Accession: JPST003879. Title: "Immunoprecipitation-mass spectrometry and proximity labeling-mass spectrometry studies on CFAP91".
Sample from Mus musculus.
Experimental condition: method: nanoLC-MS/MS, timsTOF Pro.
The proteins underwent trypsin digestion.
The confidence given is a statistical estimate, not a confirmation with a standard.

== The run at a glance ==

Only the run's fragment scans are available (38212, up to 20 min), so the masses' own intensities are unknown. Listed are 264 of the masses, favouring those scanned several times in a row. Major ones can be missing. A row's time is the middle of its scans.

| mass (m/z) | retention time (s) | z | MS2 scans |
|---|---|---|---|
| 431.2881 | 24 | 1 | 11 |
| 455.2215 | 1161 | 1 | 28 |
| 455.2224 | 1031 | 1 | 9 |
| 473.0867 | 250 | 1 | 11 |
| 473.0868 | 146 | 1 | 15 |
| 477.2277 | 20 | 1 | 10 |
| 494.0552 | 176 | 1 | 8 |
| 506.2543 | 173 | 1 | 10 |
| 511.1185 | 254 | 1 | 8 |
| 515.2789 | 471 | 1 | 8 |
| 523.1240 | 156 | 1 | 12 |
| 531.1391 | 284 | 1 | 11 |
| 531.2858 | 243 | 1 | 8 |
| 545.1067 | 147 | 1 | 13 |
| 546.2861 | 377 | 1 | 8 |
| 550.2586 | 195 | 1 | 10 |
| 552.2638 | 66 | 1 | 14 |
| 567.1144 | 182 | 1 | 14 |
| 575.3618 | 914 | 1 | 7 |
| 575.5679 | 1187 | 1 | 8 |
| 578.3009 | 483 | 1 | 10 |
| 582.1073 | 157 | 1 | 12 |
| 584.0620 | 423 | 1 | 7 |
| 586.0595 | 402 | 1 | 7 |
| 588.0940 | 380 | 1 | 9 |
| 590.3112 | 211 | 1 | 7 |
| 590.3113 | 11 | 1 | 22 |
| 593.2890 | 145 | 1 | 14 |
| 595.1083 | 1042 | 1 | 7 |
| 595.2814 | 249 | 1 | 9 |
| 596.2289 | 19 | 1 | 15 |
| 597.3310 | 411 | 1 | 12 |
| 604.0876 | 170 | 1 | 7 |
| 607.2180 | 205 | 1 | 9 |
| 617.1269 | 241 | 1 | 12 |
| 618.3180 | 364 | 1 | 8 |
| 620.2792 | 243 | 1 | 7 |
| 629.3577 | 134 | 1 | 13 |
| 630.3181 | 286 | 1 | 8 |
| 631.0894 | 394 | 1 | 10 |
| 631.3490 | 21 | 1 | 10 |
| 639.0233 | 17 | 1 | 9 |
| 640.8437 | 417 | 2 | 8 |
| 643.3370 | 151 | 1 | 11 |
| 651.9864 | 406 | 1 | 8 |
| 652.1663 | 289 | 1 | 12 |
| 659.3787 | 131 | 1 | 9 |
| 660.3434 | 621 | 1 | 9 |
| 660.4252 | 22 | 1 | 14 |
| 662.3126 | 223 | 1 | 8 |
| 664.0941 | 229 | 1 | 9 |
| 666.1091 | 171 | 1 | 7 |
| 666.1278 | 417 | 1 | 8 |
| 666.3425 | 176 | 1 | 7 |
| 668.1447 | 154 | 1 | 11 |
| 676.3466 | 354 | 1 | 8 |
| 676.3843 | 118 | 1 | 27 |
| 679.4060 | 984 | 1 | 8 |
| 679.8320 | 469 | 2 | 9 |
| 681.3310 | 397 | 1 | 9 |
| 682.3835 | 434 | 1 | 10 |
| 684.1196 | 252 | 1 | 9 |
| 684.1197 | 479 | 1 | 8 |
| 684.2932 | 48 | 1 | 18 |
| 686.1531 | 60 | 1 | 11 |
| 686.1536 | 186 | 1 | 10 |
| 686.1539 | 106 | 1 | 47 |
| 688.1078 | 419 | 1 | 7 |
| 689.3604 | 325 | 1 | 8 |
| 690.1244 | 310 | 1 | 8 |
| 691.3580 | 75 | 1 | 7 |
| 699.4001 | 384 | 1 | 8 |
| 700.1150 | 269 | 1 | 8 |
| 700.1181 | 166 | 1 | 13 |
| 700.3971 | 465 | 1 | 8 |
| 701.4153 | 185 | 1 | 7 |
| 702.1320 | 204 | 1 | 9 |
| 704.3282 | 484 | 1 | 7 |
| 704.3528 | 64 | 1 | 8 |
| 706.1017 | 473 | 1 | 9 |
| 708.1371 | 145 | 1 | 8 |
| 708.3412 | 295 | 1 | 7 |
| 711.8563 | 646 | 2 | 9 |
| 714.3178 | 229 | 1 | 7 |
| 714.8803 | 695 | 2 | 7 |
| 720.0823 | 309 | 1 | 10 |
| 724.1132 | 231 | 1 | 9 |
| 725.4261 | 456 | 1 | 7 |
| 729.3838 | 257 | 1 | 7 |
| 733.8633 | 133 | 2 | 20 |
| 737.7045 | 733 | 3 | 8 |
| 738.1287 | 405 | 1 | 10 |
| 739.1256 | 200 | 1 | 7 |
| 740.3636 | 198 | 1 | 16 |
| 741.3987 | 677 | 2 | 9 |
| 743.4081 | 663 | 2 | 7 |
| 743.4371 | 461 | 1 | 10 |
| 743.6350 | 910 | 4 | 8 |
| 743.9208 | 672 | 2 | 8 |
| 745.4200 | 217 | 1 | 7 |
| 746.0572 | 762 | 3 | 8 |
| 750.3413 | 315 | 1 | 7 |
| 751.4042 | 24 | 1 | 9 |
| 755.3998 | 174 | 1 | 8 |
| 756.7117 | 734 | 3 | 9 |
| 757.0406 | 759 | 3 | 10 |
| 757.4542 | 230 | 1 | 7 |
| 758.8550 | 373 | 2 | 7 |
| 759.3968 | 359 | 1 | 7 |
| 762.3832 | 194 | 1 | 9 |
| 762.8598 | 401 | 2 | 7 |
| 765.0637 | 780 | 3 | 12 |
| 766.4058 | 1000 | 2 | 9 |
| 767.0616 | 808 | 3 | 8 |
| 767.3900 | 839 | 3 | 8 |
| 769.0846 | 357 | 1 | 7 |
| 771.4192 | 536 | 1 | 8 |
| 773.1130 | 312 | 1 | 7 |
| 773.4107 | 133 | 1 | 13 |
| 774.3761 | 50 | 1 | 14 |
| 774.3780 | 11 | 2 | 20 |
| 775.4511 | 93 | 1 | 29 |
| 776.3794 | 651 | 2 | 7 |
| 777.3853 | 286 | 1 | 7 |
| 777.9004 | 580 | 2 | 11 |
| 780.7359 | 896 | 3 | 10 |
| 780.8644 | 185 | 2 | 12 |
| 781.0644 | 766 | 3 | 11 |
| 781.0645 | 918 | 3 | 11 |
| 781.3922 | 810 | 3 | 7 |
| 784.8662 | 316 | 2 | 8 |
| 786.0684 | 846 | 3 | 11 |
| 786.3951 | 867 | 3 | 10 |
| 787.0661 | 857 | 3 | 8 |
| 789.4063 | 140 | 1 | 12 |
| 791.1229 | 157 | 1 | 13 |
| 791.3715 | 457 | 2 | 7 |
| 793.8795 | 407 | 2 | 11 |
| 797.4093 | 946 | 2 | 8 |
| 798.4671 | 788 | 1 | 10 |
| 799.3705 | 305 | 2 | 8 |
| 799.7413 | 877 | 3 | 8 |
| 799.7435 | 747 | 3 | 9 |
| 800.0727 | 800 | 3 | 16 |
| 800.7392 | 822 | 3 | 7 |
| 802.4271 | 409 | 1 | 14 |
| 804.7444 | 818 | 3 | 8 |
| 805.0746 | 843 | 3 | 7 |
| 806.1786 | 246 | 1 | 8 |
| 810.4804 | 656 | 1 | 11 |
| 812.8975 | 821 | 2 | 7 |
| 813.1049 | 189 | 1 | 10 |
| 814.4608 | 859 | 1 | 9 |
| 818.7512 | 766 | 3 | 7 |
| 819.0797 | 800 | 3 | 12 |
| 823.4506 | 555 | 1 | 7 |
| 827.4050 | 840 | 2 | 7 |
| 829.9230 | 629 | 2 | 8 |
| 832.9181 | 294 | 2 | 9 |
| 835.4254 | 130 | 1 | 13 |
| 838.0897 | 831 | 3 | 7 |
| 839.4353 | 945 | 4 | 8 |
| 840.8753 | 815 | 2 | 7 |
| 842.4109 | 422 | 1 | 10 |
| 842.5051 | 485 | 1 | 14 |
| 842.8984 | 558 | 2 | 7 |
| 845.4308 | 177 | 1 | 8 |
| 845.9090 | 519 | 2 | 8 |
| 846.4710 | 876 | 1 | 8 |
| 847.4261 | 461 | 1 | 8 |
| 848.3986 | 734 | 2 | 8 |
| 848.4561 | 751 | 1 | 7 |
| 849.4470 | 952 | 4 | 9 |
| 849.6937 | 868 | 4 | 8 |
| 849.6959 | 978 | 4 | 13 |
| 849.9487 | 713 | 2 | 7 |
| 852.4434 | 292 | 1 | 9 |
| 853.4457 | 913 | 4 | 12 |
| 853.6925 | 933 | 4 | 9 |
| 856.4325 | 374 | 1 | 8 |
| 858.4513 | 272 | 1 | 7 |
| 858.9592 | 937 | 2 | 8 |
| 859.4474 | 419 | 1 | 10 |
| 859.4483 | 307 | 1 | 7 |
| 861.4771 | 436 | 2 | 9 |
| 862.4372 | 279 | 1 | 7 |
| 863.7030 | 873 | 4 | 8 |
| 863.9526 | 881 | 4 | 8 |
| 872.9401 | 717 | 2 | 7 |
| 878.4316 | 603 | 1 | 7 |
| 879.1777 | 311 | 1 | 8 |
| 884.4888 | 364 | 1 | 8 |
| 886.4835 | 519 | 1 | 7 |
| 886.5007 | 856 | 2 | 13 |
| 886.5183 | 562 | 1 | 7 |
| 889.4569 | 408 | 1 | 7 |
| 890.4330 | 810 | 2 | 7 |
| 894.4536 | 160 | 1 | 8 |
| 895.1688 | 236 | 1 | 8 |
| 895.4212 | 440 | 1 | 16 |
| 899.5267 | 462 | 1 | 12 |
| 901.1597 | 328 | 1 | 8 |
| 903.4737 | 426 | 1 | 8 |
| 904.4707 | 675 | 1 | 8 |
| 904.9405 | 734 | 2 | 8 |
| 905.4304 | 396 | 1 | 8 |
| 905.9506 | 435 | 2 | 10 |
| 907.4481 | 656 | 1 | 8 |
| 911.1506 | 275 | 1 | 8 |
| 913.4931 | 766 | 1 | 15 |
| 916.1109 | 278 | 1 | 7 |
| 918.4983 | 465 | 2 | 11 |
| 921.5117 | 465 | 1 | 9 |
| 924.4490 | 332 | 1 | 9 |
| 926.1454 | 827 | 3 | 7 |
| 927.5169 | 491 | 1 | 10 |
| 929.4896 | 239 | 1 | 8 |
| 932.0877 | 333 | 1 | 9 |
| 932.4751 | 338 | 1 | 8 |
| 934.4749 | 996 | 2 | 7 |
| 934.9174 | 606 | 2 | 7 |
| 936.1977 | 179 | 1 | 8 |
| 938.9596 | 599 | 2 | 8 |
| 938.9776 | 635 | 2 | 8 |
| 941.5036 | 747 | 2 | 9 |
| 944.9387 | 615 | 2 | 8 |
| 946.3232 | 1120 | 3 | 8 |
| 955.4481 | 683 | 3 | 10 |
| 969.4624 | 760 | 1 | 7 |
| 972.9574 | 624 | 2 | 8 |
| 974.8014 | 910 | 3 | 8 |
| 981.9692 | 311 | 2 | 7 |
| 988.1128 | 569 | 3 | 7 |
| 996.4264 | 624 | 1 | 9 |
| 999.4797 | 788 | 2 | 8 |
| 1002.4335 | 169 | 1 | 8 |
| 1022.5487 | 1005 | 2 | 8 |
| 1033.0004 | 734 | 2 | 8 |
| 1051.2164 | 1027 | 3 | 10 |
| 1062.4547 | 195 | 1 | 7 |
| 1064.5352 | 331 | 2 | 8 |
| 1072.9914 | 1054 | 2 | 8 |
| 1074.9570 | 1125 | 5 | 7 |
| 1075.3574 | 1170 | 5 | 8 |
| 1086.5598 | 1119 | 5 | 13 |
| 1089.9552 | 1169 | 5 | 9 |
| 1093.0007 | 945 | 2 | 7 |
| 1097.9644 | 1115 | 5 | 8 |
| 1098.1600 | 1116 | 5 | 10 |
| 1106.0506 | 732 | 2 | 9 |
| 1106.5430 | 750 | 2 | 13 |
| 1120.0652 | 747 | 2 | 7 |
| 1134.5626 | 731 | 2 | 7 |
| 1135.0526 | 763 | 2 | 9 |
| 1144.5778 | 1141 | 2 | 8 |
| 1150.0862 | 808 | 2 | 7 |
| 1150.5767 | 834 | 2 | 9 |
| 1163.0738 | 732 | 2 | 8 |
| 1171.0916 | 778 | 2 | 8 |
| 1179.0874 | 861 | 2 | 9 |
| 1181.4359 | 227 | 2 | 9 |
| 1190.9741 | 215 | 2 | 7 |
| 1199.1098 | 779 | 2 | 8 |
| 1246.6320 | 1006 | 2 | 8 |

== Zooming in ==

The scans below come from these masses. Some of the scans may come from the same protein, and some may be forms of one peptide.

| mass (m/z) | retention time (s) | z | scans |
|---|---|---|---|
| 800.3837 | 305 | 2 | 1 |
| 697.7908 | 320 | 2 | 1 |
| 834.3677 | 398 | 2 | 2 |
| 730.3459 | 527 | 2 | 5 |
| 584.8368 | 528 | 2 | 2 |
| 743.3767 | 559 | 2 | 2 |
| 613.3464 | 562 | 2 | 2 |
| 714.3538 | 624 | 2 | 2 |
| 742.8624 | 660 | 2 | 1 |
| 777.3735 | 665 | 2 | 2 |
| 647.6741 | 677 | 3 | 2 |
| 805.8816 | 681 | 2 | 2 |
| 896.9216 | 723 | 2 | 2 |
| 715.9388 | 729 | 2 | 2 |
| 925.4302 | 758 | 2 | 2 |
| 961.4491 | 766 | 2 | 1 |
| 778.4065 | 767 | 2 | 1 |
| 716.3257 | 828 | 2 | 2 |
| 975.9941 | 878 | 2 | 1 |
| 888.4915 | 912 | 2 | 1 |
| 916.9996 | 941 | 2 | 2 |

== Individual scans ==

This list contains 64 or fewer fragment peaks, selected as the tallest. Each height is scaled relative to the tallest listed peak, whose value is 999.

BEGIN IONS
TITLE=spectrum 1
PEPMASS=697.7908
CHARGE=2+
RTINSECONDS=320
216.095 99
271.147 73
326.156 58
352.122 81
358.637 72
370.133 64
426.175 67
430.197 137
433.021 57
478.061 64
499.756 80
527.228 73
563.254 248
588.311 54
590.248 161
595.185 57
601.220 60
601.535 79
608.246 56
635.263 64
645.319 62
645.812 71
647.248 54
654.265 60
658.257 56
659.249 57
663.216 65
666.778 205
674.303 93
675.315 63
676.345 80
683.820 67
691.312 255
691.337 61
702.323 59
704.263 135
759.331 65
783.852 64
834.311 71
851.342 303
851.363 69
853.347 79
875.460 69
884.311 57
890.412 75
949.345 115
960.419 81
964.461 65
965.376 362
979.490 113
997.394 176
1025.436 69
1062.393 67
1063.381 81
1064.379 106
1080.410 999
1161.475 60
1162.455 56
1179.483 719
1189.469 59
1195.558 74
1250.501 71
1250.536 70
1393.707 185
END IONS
Ion assignments: 1080.410 -> y8, 1179.483 -> y9, 965.376 -> y7, 851.342 -> y6, 691.312 -> y5, 563.254 -> y4, 590.248 -> y9^2, 430.197 -> b4, 704.263 -> b6, 1064.379 -> y8-NH3+i, 216.095 -> b2, 1063.381 -> y8-NH3, 1250.501 -> y10, 834.311 -> y6-NH3, 426.175 -> y6^2, 1062.393 -> y8-H2O, 1161.475 -> y9-H2O, 1162.455 -> y9-NH3
Rank 1: (+57.02)-SAVDNC(+57.02)QDSWR
Confidence: likely
Protein: 6-phosphogluconate dehydrogenase, decarboxylating (Pgd, Q9DCD0), if the peptide is right

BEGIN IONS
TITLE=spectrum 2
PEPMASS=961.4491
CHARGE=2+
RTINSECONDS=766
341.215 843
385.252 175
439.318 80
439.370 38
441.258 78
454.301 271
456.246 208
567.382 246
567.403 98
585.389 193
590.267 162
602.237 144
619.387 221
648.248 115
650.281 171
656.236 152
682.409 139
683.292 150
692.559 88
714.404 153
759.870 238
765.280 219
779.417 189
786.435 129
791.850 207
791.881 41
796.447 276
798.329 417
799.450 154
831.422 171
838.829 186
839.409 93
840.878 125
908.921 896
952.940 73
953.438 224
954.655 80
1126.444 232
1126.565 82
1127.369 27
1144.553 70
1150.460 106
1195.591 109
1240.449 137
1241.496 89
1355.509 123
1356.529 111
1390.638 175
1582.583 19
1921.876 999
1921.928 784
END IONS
Ion assignments: 1921.876 -> precursor, 341.215 -> b3, 798.329 -> y6, 796.447 -> b7, 454.301 -> b4, 567.382 -> b5, 1126.444 -> y9, 779.417 -> b7-NH3, 683.292 -> y5, 682.409 -> b6, 840.878 -> y14^2, 1355.509 -> y11, 952.940 -> precursor-NH3^2
Rank 1: (+57.02)-ALVLLDNPC(+57.02)ADETDYR
Confidence: likely
Protein: Leucine-rich repeat-containing protein 23 (Lrrc23, O35125), if the peptide is right

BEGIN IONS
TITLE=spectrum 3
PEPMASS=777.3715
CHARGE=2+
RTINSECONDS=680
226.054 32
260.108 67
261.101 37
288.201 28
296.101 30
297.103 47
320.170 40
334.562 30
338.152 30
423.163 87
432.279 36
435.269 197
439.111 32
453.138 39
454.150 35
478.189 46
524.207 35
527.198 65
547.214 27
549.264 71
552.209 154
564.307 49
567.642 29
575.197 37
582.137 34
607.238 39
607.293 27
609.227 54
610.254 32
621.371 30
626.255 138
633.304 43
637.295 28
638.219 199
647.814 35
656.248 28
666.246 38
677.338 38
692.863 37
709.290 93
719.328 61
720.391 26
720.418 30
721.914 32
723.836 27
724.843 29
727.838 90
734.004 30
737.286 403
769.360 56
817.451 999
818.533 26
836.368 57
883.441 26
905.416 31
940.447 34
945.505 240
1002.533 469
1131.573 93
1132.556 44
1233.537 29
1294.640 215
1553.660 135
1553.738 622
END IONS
Ion assignments: 817.451 -> y7, 1553.738 -> precursor, 1002.533 -> y9, 737.286 -> b6, 945.505 -> y8, 1294.640 -> y11, 435.269 -> y3, 552.209 -> b4, 1131.573 -> y10, 709.290 -> a6, 727.838 -> y12^2, 423.163 -> b3, 260.108 -> b2, 719.328 -> y12-NH3^2, 609.227 -> b5, 564.307 -> y4, 478.189 -> internal-YEGQ, 453.138 -> internal-C(+57.02)YE, 647.814 -> y11^2, 288.201 -> y2, 720.391 -> y6
Rank 1: VC(+57.02)YEGQPVGEFIR
Confidence: near certain
Protein: Glycerol-3-phosphate dehydrogenase [NAD(+)], cytoplasmic (Gpd1, P13707)

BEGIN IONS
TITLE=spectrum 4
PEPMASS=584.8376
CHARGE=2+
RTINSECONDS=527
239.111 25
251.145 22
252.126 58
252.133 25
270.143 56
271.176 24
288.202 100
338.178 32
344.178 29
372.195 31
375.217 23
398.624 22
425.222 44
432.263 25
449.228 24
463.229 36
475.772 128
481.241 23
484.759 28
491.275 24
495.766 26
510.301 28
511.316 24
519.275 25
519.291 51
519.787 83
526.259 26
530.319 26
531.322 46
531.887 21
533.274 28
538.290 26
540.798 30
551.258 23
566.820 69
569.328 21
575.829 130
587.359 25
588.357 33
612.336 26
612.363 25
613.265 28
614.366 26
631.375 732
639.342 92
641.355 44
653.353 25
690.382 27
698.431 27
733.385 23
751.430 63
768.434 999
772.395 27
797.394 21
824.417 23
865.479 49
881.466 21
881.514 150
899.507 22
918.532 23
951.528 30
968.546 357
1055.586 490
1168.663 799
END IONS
Ion assignments: 768.434 -> y6, 1168.663 -> precursor, 631.375 -> y5, 1055.586 -> y9, 968.546 -> y8, 881.514 -> y7, 575.829 -> precursor-H2O^2, 475.772 -> y8-H2O^2, 288.202 -> y2, 639.342 -> b6, 270.143 -> b3-H2O, 519.291 -> y9-H2O^2, 338.178 -> internal-SLH, 951.528 -> y8-NH3, 344.178 -> internal-TLE, 510.301 -> a5, 538.290 -> b5, 239.111 -> internal-HT, 271.176 -> y2-NH3, 481.241 -> internal-HTLE, 881.466 -> b8
Rank 1: LSSLHTLELR
Confidence: near certain
Protein: Leucine-rich repeat-containing protein 23 (Lrrc23, O35125)

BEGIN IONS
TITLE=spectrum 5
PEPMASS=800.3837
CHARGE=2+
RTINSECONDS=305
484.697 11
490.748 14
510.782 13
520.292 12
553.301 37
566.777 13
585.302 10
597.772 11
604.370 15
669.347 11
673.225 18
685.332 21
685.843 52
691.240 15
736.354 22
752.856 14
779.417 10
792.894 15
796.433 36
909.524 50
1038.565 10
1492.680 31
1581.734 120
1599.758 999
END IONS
Ion assignments: 1599.758 -> precursor, 909.524 -> y7, 796.433 -> y6, 685.332 -> y11^2, 673.225 -> b6-H2O, 691.240 -> b6, 510.782 -> y8-H2O^2, 779.417 -> y6-NH3, 1038.565 -> y8
Rank 1: ETSDEEIKDLHQR
Confidence: very likely
Protein: Epoxide hydrolase 1 (Ephx1, Q9D379)

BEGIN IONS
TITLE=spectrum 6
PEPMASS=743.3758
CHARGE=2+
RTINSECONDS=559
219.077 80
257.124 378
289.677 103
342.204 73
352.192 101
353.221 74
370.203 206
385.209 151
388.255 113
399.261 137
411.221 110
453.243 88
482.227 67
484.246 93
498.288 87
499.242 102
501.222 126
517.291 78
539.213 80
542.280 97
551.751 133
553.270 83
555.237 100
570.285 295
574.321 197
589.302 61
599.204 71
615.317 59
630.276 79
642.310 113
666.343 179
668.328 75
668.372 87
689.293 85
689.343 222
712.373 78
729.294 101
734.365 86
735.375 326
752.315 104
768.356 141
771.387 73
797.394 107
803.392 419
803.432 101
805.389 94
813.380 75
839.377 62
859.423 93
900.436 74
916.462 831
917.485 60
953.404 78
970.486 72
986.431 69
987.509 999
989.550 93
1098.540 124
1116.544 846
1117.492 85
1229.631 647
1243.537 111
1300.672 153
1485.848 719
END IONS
Ion assignments: 1116.544 -> y9, 1229.631 -> y10, 257.124 -> b2, 370.203 -> b3, 1098.540 -> y9-H2O, 388.255 -> y3, 352.192 -> b3-H2O, 734.365 -> precursor-H2O^2, 517.291 -> y4, 712.373 -> b6, 615.317 -> y10^2
Rank 1: QQLVDQEQELQK
Confidence: very likely
Protein: CDK5 regulatory subunit-associated protein 2 (Cdk5rap2, Q8K389)

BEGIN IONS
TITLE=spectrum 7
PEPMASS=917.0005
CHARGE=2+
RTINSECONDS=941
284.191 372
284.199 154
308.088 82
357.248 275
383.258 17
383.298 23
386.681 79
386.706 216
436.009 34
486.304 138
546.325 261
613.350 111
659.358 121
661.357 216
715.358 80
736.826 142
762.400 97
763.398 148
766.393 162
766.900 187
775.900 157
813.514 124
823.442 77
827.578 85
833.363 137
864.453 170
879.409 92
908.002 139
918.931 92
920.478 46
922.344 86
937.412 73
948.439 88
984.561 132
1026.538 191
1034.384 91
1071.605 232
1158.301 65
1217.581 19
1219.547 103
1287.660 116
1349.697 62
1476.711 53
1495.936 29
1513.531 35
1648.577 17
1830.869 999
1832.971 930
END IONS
Ion assignments: 357.248 -> y3, 546.325 -> b4, 1071.605 -> y10, 661.357 -> b5, 766.900 -> y14-NH3^2, 766.393 -> y14-H2O^2, 284.199 -> b2, 908.002 -> precursor-H2O^2, 984.561 -> y9, 1287.660 -> y12, 762.400 -> b6, 823.442 -> y15-NH3^2, 1217.581 -> b11-H2O, 383.258 -> b3
Rank 1: (+57.02)-LLVYDTSDGTLLQPLK
Confidence: toss-up
Protein: Intraflagellar transport protein 122 homolog (Ift122, Q6NWV3), if the peptide is right

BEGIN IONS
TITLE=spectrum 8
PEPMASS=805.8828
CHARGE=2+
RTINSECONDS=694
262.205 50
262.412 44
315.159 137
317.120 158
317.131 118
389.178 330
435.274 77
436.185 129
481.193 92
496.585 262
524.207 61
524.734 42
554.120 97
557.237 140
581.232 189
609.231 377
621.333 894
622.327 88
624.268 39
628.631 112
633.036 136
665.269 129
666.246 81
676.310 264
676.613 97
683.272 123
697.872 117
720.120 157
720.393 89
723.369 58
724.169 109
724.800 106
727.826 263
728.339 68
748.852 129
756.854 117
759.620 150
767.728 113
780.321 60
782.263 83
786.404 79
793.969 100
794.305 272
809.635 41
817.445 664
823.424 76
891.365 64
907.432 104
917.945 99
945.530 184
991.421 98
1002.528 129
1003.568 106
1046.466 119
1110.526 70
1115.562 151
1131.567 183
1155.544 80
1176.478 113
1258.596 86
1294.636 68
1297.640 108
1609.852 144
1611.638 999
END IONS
Compared with scan 3, the neutral mass is about 57.02 Da heavier. Recurring here: that scan's y3, y6, y7, y9, y10, y11 and y12^2. Moved by the same mass: that scan's b2 to 317.131, b4 to 609.231, b5 to 666.246, b6 to 794.305, y4 to 621.333 (y5 here).
Ion assignments: 621.333 -> y5, 817.445 -> y7, 609.231 -> b4, 794.305 -> b6, 727.826 -> y12^2, 581.232 -> a4, 945.530 -> y8, 1131.567 -> y10, 1002.528 -> y9, 317.131 -> b2, 1176.478 -> b10, 720.393 -> y6, 666.246 -> b5, 435.274 -> y3, 1294.636 -> y11, 891.365 -> b7
Rank 1: (+57.02)-VC(+57.02)YEGQPVGEFIR
Confidence: very likely
Protein: Glycerol-3-phosphate dehydrogenase [NAD(+)], cytoplasmic (Gpd1, P13707)

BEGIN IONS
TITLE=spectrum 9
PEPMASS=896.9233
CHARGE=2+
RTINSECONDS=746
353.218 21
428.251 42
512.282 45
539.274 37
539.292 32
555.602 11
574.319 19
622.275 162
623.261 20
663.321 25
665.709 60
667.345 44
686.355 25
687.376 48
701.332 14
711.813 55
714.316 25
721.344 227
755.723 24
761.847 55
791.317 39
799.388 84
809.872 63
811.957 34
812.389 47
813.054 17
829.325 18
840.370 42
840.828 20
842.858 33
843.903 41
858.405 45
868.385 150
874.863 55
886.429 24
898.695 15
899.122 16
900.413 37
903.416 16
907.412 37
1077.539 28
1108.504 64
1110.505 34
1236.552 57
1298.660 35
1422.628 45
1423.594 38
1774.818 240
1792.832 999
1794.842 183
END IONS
Ion assignments: 1792.832 -> precursor, 721.344 -> y5, 622.275 -> y4, 799.388 -> b8, 1108.504 -> y8, 1236.552 -> y9, 711.813 -> y11^2, 1422.628 -> y11, 667.345 -> b7-H2O, 840.370 -> y14^2, 428.251 -> b5, 907.412 -> y6, 539.274 -> b6-H2O, 886.429 -> b9, 353.218 -> b4-H2O
Rank 1: LGTVGEQNSWVWTC(+57.02)R
Confidence: near certain
Protein: Intraflagellar transport protein 122 homolog (Ift122, Q6NWV3)

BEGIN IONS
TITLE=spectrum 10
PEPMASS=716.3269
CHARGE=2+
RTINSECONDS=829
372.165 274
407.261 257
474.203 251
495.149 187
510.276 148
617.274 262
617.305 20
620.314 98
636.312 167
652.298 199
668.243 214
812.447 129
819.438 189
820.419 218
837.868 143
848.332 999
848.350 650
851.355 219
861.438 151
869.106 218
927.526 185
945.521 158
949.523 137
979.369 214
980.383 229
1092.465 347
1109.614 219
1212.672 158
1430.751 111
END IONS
Ion assignments: 848.350 -> y6, 1092.465 -> y8, 617.274 -> y4, 979.369 -> y7
Rank 1: EPLLMC(+57.02)AC(+57.02)YFK
Confidence: very likely
Protein: Intraflagellar transport protein 122 homolog (Ift122, Q6NWV3)

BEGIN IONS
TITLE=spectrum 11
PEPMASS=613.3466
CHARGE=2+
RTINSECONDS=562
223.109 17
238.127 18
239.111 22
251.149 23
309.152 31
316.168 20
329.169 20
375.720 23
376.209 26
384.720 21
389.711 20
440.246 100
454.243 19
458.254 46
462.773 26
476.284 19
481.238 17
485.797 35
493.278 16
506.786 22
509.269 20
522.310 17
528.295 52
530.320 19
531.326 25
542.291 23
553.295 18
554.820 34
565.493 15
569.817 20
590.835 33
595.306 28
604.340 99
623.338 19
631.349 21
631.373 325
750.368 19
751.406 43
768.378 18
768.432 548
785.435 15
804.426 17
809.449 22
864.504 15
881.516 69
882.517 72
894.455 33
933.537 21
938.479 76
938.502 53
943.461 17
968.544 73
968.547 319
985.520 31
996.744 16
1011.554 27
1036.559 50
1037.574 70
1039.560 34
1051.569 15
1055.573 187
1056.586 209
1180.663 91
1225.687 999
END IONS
Against scan 4, the neutral mass is about 57.02 Da heavier. The peaks in common include scan 4's y5, y6, y7, y8 and y9. Shifted by that mass: scan 4's b5 to 595.306, b8 to 938.502.
Ion assignments: 1225.687 -> precursor, 768.432 -> y6, 631.373 -> y5, 968.547 -> y8, 1055.573 -> y9, 440.246 -> b4-H2O, 604.340 -> precursor-H2O^2, 882.517 -> y7+i, 1037.574 -> y9-H2O, 881.516 -> y7, 938.502 -> b8, 528.295 -> y9^2, 458.254 -> b4, 751.406 -> y6-NH3, 595.306 -> b5, 376.209 -> y6-NH3^2, 251.149 -> internal-LH, 375.720 -> y6-H2O^2, 809.449 -> b7, 239.111 -> internal-HT, 384.720 -> y6^2, 530.320 -> y4, 481.238 -> internal-HTLE, 1051.569 -> b9, 864.504 -> y7-NH3
Rank 1: (+57.02)-LSSLHTLELR
Confidence: likely
Protein: Leucine-rich repeat-containing protein 23 (Lrrc23, O35125), if the peptide is right

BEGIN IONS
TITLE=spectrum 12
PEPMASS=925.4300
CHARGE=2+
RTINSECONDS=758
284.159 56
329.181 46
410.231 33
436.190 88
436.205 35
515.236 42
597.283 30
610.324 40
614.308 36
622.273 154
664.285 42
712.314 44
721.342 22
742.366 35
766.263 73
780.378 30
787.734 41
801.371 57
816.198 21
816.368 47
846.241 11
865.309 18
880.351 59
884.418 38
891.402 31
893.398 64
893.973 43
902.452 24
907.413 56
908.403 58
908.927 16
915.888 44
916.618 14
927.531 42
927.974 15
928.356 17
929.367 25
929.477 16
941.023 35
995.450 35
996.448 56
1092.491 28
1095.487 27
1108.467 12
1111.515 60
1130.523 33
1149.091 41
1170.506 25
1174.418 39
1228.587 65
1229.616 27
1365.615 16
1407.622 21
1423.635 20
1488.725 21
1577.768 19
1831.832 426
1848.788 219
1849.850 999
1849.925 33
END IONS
Against scan 9, the neutral mass is about 57.01 Da heavier. Recurring here: that scan's y4, y5 and y6.
Ion assignments: 1849.850 -> precursor, 622.273 -> y4, 436.190 -> y3, 1228.587 -> b11, 1111.515 -> b10-H2O, 907.413 -> y6, 329.181 -> b3, 614.308 -> b6, 742.366 -> b7, 410.231 -> b4-H2O, 721.342 -> y5, 1365.615 -> y10
Rank 1: (+57.02)-LGTVGEQNSWVWTC(+57.02)R
Confidence: likely
Protein: Intraflagellar transport protein 122 homolog (Ift122, Q6NWV3), if the peptide is right

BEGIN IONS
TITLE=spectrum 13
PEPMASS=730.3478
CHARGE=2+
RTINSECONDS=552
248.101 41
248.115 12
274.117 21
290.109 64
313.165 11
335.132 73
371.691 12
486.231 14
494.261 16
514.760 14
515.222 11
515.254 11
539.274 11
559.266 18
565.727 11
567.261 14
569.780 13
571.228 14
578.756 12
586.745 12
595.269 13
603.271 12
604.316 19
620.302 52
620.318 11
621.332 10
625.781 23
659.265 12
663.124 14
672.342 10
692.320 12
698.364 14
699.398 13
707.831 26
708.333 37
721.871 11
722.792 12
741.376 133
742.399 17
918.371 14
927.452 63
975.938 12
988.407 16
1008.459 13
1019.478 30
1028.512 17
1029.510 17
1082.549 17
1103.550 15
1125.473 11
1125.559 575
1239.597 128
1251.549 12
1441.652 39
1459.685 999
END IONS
Ion assignments: 1459.685 -> precursor, 1125.559 -> y9, 741.376 -> y6, 1239.597 -> y10, 335.132 -> b2, 927.452 -> y7, 620.302 -> y10^2, 604.316 -> y5, 1029.510 -> y8+i, 1028.512 -> y8, 514.760 -> y8^2, 515.222 -> b4-H2O
Rank 1: (+57.02)-YNPTWHC(+57.02)IVGR
Confidence: very likely
Protein: Dynein light chain 1, cytoplasmic (Dynll1, P63168) (or a close relative)

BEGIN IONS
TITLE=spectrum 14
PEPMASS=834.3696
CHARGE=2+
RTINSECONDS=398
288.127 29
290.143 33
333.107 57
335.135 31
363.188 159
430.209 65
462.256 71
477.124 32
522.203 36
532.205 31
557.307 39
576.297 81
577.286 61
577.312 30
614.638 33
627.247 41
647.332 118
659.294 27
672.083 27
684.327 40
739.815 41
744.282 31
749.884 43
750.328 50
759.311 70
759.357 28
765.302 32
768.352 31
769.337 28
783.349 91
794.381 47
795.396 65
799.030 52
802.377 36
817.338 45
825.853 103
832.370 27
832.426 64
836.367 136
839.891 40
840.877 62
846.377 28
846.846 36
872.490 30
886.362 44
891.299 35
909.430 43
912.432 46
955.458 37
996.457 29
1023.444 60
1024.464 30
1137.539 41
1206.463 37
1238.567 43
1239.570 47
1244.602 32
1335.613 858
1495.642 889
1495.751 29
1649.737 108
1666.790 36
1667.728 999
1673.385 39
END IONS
Ion assignments: 1667.728 -> precursor, 1495.642 -> y13, 1335.613 -> y12, 363.188 -> y3, 647.332 -> y6, 825.853 -> precursor-NH3^2, 576.297 -> y5, 462.256 -> y4, 759.311 -> b7, 1239.570 -> y11+i, 909.430 -> y8, 1238.567 -> y11, 739.815 -> y13-NH3^2, 627.247 -> b6-H2O, 1206.463 -> b11
Rank 1: TAC(+57.02)PTNNDFANVSEK
Confidence: near certain
Protein: Meiosis-specific coiled-coil domain-containing protein MEIOC (Meioc, A2AG06)

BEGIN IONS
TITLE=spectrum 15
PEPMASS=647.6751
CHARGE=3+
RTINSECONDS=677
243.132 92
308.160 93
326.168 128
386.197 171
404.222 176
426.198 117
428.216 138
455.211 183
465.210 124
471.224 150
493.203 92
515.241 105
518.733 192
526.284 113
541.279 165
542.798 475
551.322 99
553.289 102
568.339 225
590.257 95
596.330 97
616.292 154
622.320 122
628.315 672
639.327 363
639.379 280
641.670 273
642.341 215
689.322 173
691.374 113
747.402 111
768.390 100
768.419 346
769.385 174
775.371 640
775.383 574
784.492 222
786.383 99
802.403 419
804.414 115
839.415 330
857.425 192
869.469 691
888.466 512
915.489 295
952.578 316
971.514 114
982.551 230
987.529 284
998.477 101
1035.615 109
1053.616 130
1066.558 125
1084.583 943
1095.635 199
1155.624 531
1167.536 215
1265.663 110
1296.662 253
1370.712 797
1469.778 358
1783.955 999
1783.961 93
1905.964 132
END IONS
Ion assignments: 1084.583 -> y10, 1370.712 -> y13, 628.315 -> y6, 775.383 -> y7, 1155.624 -> y11, 888.466 -> y8, 542.798 -> y10^2, 1469.778 -> y14, 839.415 -> b8-H2O, 987.529 -> y9, 641.670 -> precursor-H2O^3, 1296.662 -> b12-NH3, 642.341 -> y12^2, 857.425 -> b8, 455.211 -> b4-NH3, 404.222 -> y4, 541.279 -> y5, 326.168 -> b3-NH3, 1066.558 -> y10-H2O, 804.414 -> b15-NH3^2, 1265.663 -> y12-H2O, 553.289 -> b5-H2O, 768.390 -> b7-H2O, 786.383 -> b7, 243.132 -> internal-LE
Rank 1: QTLEVSQAPVIFSHSAAR
Confidence: near certain
Protein: Dipeptidase 3 (Dpep3, Q9DA79)

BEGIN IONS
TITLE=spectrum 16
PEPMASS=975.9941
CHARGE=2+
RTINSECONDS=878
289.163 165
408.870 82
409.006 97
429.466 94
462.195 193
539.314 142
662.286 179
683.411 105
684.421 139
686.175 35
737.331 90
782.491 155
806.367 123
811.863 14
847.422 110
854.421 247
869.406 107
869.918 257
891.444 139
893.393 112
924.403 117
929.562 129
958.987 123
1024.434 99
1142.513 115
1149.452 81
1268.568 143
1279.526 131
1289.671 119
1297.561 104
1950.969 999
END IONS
Ion assignments: 1950.969 -> precursor, 462.195 -> internal-FEQG, 289.163 -> y2, 782.491 -> y7, 1268.568 -> b11, 929.562 -> y8, 806.367 -> b7, 1289.671 -> y12, 893.393 -> b8, 847.422 -> y15^2, 683.411 -> y6
Rank 1: (+57.02)-LSFEQGSSEFVPVVVNR
Confidence: likely
Protein: Intraflagellar transport protein 122 homolog (Ift122, Q6NWV3), if the peptide is right

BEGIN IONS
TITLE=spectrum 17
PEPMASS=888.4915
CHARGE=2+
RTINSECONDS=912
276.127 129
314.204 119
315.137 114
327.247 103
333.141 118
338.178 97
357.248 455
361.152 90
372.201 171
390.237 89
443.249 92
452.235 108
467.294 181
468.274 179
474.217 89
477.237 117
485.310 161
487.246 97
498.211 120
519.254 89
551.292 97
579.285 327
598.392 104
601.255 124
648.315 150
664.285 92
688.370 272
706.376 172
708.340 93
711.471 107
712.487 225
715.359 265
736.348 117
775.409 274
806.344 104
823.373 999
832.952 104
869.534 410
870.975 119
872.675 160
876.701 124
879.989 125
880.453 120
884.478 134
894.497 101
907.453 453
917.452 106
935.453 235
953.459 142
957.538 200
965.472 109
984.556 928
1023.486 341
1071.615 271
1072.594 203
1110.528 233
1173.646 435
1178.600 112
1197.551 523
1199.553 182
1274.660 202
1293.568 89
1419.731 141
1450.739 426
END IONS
Ion assignments: 984.556 -> y9, 357.248 -> y3, 907.453 -> b8, 1450.739 -> y13, 869.534 -> y8, 775.409 -> y14^2, 1071.615 -> y10, 467.294 -> y4-H2O, 468.274 -> y4-NH3, 485.310 -> y4, 1419.731 -> b13, 879.989 -> precursor-NH3^2, 1178.600 -> b11, 711.471 -> y6, 598.392 -> y5
Rank 1: LLVYDTSDGTLLQPLK
Confidence: near certain
Protein: Intraflagellar transport protein 122 homolog (Ift122, Q6NWV3)
Likely also present: GFQFVSSSLPDIC(+57.02)YR (2+), giving 498.211 -> y3, 823.373 -> y6, 1023.486 -> y8, 1110.528 -> y9, 1197.551 -> y10

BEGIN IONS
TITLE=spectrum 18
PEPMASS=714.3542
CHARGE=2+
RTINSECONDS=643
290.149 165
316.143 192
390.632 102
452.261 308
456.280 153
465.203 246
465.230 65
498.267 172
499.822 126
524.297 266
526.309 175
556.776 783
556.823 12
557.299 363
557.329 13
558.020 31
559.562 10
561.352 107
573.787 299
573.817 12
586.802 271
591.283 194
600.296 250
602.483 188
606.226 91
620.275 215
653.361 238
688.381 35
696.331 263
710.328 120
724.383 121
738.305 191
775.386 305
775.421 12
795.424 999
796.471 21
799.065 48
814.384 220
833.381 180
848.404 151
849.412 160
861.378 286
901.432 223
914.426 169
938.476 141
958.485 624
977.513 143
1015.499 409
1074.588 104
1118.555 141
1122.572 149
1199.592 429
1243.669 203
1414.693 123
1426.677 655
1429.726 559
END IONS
Ion assignments: 795.424 -> y7, 556.776 -> y10^2, 958.485 -> y8, 1199.592 -> y11, 1015.499 -> y9, 600.296 -> y11^2, 653.361 -> y5, 724.383 -> y6
Rank 1: LDSPGYAAETYLK
Confidence: near certain
Protein: Intraflagellar transport protein 122 homolog (Ift122, Q6NWV3)

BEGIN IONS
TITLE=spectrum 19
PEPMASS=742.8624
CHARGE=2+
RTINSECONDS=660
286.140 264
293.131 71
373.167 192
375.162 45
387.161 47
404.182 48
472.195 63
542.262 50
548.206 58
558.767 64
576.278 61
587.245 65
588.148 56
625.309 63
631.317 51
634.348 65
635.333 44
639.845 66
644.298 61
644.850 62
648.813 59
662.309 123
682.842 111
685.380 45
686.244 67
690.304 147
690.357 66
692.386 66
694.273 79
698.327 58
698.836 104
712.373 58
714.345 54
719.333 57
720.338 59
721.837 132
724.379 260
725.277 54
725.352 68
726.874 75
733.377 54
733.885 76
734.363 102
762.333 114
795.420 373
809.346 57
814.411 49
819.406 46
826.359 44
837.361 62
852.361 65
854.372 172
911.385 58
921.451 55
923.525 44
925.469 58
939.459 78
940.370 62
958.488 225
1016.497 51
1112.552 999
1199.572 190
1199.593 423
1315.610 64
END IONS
Ion assignments: 1112.552 -> y10, 1199.593 -> y11, 795.420 -> y7, 286.140 -> b2, 724.379 -> y6, 958.488 -> y8, 373.167 -> b3, 690.304 -> b6, 662.309 -> a6, 734.363 -> precursor-NH3^2, 648.813 -> y12-H2O^2, 635.333 -> y5-H2O
Rank 1: (+57.02)-LDSPGYAAETYLK
Confidence: long shot
Protein: Intraflagellar transport protein 122 homolog (Ift122, Q6NWV3), if the peptide is right

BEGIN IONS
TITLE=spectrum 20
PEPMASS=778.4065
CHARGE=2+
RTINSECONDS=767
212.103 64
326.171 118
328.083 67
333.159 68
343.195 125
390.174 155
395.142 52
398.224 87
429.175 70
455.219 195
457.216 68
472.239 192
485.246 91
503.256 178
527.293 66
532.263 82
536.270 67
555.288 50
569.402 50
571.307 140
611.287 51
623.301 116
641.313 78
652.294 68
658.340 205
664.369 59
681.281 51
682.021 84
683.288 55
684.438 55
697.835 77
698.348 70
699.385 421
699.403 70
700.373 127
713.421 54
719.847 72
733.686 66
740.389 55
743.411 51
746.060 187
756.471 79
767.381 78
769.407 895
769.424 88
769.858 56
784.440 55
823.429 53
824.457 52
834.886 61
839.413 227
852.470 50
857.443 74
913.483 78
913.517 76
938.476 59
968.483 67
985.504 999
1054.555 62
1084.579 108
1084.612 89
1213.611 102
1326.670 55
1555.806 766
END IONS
Relative to scan 15, the neutral mass is about 385.21 Da lighter. Shared peaks include scan 15's b8. Moved by the same mass: scan 15's y7 to 390.174 (y3 here), y8 to 503.256 (y4 here), y10 to 699.385 (y6 here), y13 to 985.504 (y9 here), y14 to 1084.579 (y10 here).
Ion assignments: 985.504 -> y9, 769.407 -> precursor-H2O^2, 1555.806 -> precursor, 699.385 -> y6, 839.413 -> b8-H2O, 658.340 -> b6, 455.219 -> b4-NH3, 472.239 -> b4, 503.256 -> y4, 390.174 -> y3, 571.307 -> b5, 343.195 -> b3, 326.171 -> b3-NH3, 1084.579 -> y10, 1213.611 -> y11, 485.246 -> y4-H2O, 641.313 -> b6-NH3, 857.443 -> b8, 968.483 -> y9-NH3, 212.103 -> b2-H2O
Rank 1: QTLEVSQAPVIFSH
Confidence: near certain
Protein: Dipeptidase 3 (Dpep3, Q9DA79)

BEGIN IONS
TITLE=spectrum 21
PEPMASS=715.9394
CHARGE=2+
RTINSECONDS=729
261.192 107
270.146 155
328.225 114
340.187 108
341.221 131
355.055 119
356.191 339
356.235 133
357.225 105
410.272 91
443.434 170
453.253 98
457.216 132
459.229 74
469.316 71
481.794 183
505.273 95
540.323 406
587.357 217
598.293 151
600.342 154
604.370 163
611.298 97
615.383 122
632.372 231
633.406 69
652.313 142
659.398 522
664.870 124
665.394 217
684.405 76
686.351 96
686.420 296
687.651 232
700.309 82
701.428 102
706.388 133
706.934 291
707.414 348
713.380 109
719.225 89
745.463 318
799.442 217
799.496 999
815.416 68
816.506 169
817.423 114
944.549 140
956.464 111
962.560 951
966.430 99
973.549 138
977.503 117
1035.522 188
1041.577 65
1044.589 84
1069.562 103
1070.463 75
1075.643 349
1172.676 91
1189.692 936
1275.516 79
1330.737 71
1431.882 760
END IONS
Ion assignments: 799.496 -> y7, 962.560 -> y8, 1189.692 -> y10, 659.398 -> y11^2, 1075.643 -> y9, 707.414 -> precursor-NH3^2, 356.191 -> internal-QNL, 745.463 -> b6, 686.420 -> y6, 706.934 -> precursor-H2O^2, 632.372 -> b5, 481.794 -> y8^2, 816.506 -> b7, 944.549 -> b8, 356.235 -> b3, 341.221 -> internal-NLL, 615.383 -> y5, 1172.676 -> y10-NH3, 469.316 -> b4, 1041.577 -> b9-NH3
Rank 1: LKNLYLAQNLLK
Confidence: near certain
Protein: Leucine-rich repeat-containing protein 23 (Lrrc23, O35125)

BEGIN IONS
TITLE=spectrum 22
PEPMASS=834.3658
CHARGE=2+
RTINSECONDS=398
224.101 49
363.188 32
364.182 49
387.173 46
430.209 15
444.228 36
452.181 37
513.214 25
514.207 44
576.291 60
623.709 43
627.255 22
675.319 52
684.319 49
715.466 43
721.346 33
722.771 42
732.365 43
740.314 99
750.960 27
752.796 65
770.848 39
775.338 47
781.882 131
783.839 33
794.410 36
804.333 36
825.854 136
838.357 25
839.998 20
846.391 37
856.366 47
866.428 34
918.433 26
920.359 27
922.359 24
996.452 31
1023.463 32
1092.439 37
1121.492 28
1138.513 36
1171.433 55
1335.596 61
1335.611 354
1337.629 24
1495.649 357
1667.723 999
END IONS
The same precursor as scan 14 and at about the same time. The peaks in common include that scan's y3, y5, y12 and y13.
Ion assignments: 1667.723 -> precursor, 1495.649 -> y13, 1335.611 -> y12, 825.854 -> precursor-NH3^2, 576.291 -> y5, 775.338 -> y14-NH3^2, 1092.439 -> b10, 794.410 -> y7, 783.839 -> y14^2, 1023.463 -> y9, 363.188 -> y3, 513.214 -> b5-H2O, 627.255 -> b6-H2O
Rank 1: TAC(+57.02)PTNNDFANVSEK
Confidence: near certain
Protein: Meiosis-specific coiled-coil domain-containing protein MEIOC (Meioc, A2AG06)

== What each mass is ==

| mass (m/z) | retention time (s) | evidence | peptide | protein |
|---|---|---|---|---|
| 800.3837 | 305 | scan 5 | ETSDEEIKDLHQR | Ephx1 |
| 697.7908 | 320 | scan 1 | (+57.02)-SAVDNC(+57.02)QDSWR (uncertain) | Pgd, if the peptide is right |
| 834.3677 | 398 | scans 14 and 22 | TAC(+57.02)PTNNDFANVSEK | Meioc |
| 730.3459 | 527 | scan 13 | (+57.02)-YNPTWHC(+57.02)IVGR | Dynll1 (or a close relative) |
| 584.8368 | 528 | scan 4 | LSSLHTLELR | Lrrc23 |
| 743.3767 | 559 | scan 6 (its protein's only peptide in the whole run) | QQLVDQEQELQK | Cdk5rap2 (rests on one peptide) |
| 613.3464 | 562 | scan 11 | (+57.02)-LSSLHTLELR (uncertain) | Lrrc23, if the peptide is right |
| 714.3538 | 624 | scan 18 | LDSPGYAAETYLK | Ift122 |
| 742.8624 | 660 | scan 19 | (+57.02)-LDSPGYAAETYLK (only a guess) | Ift122, if the peptide is right |
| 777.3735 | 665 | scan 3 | VC(+57.02)YEGQPVGEFIR | Gpd1 |
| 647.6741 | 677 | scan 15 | QTLEVSQAPVIFSHSAAR | Dpep3 |
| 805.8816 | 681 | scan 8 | (+57.02)-VC(+57.02)YEGQPVGEFIR | Gpd1 |
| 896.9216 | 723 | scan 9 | LGTVGEQNSWVWTC(+57.02)R | Ift122 |
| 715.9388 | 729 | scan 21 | LKNLYLAQNLLK | Lrrc23 |
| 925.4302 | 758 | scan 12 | (+57.02)-LGTVGEQNSWVWTC(+57.02)R (uncertain) | Ift122, if the peptide is right |
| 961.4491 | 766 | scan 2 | (+57.02)-ALVLLDNPC(+57.02)ADETDYR (uncertain) | Lrrc23, if the peptide is right |
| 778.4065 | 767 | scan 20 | QTLEVSQAPVIFSH | Dpep3 |
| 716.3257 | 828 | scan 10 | EPLLMC(+57.02)AC(+57.02)YFK | Ift122 |
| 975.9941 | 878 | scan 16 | (+57.02)-LSFEQGSSEFVPVVVNR (uncertain) | Ift122, if the peptide is right |
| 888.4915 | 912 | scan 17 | LLVYDTSDGTLLQPLK | Ift122 |
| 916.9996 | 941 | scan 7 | (+57.02)-LLVYDTSDGTLLQPLK (only a guess) | Ift122, if the peptide is right |

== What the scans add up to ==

- Scans 4 and 21: 2 peptides of Leucine-rich repeat-containing protein 23 (Lrrc23, O35125). These scans cover residues 175-184 and 199-210 of its 340 residues. Scans 2 and 11 may belong here too.
- Scans 9, 10, 17 and 18: 4 peptides of Intraflagellar transport protein 122 homolog (Ift122, Q6NWV3). These scans cover residues 35-50, 255-269, 747-757 and 759-771 of its 1182 residues. Scans 7, 12, 16 and 19 may belong here too.
- Scans 15 and 20: 2 peptides of Dipeptidase 3 (Dpep3, Q9DA79). These scans cover residues 274-291 of its 493 residues.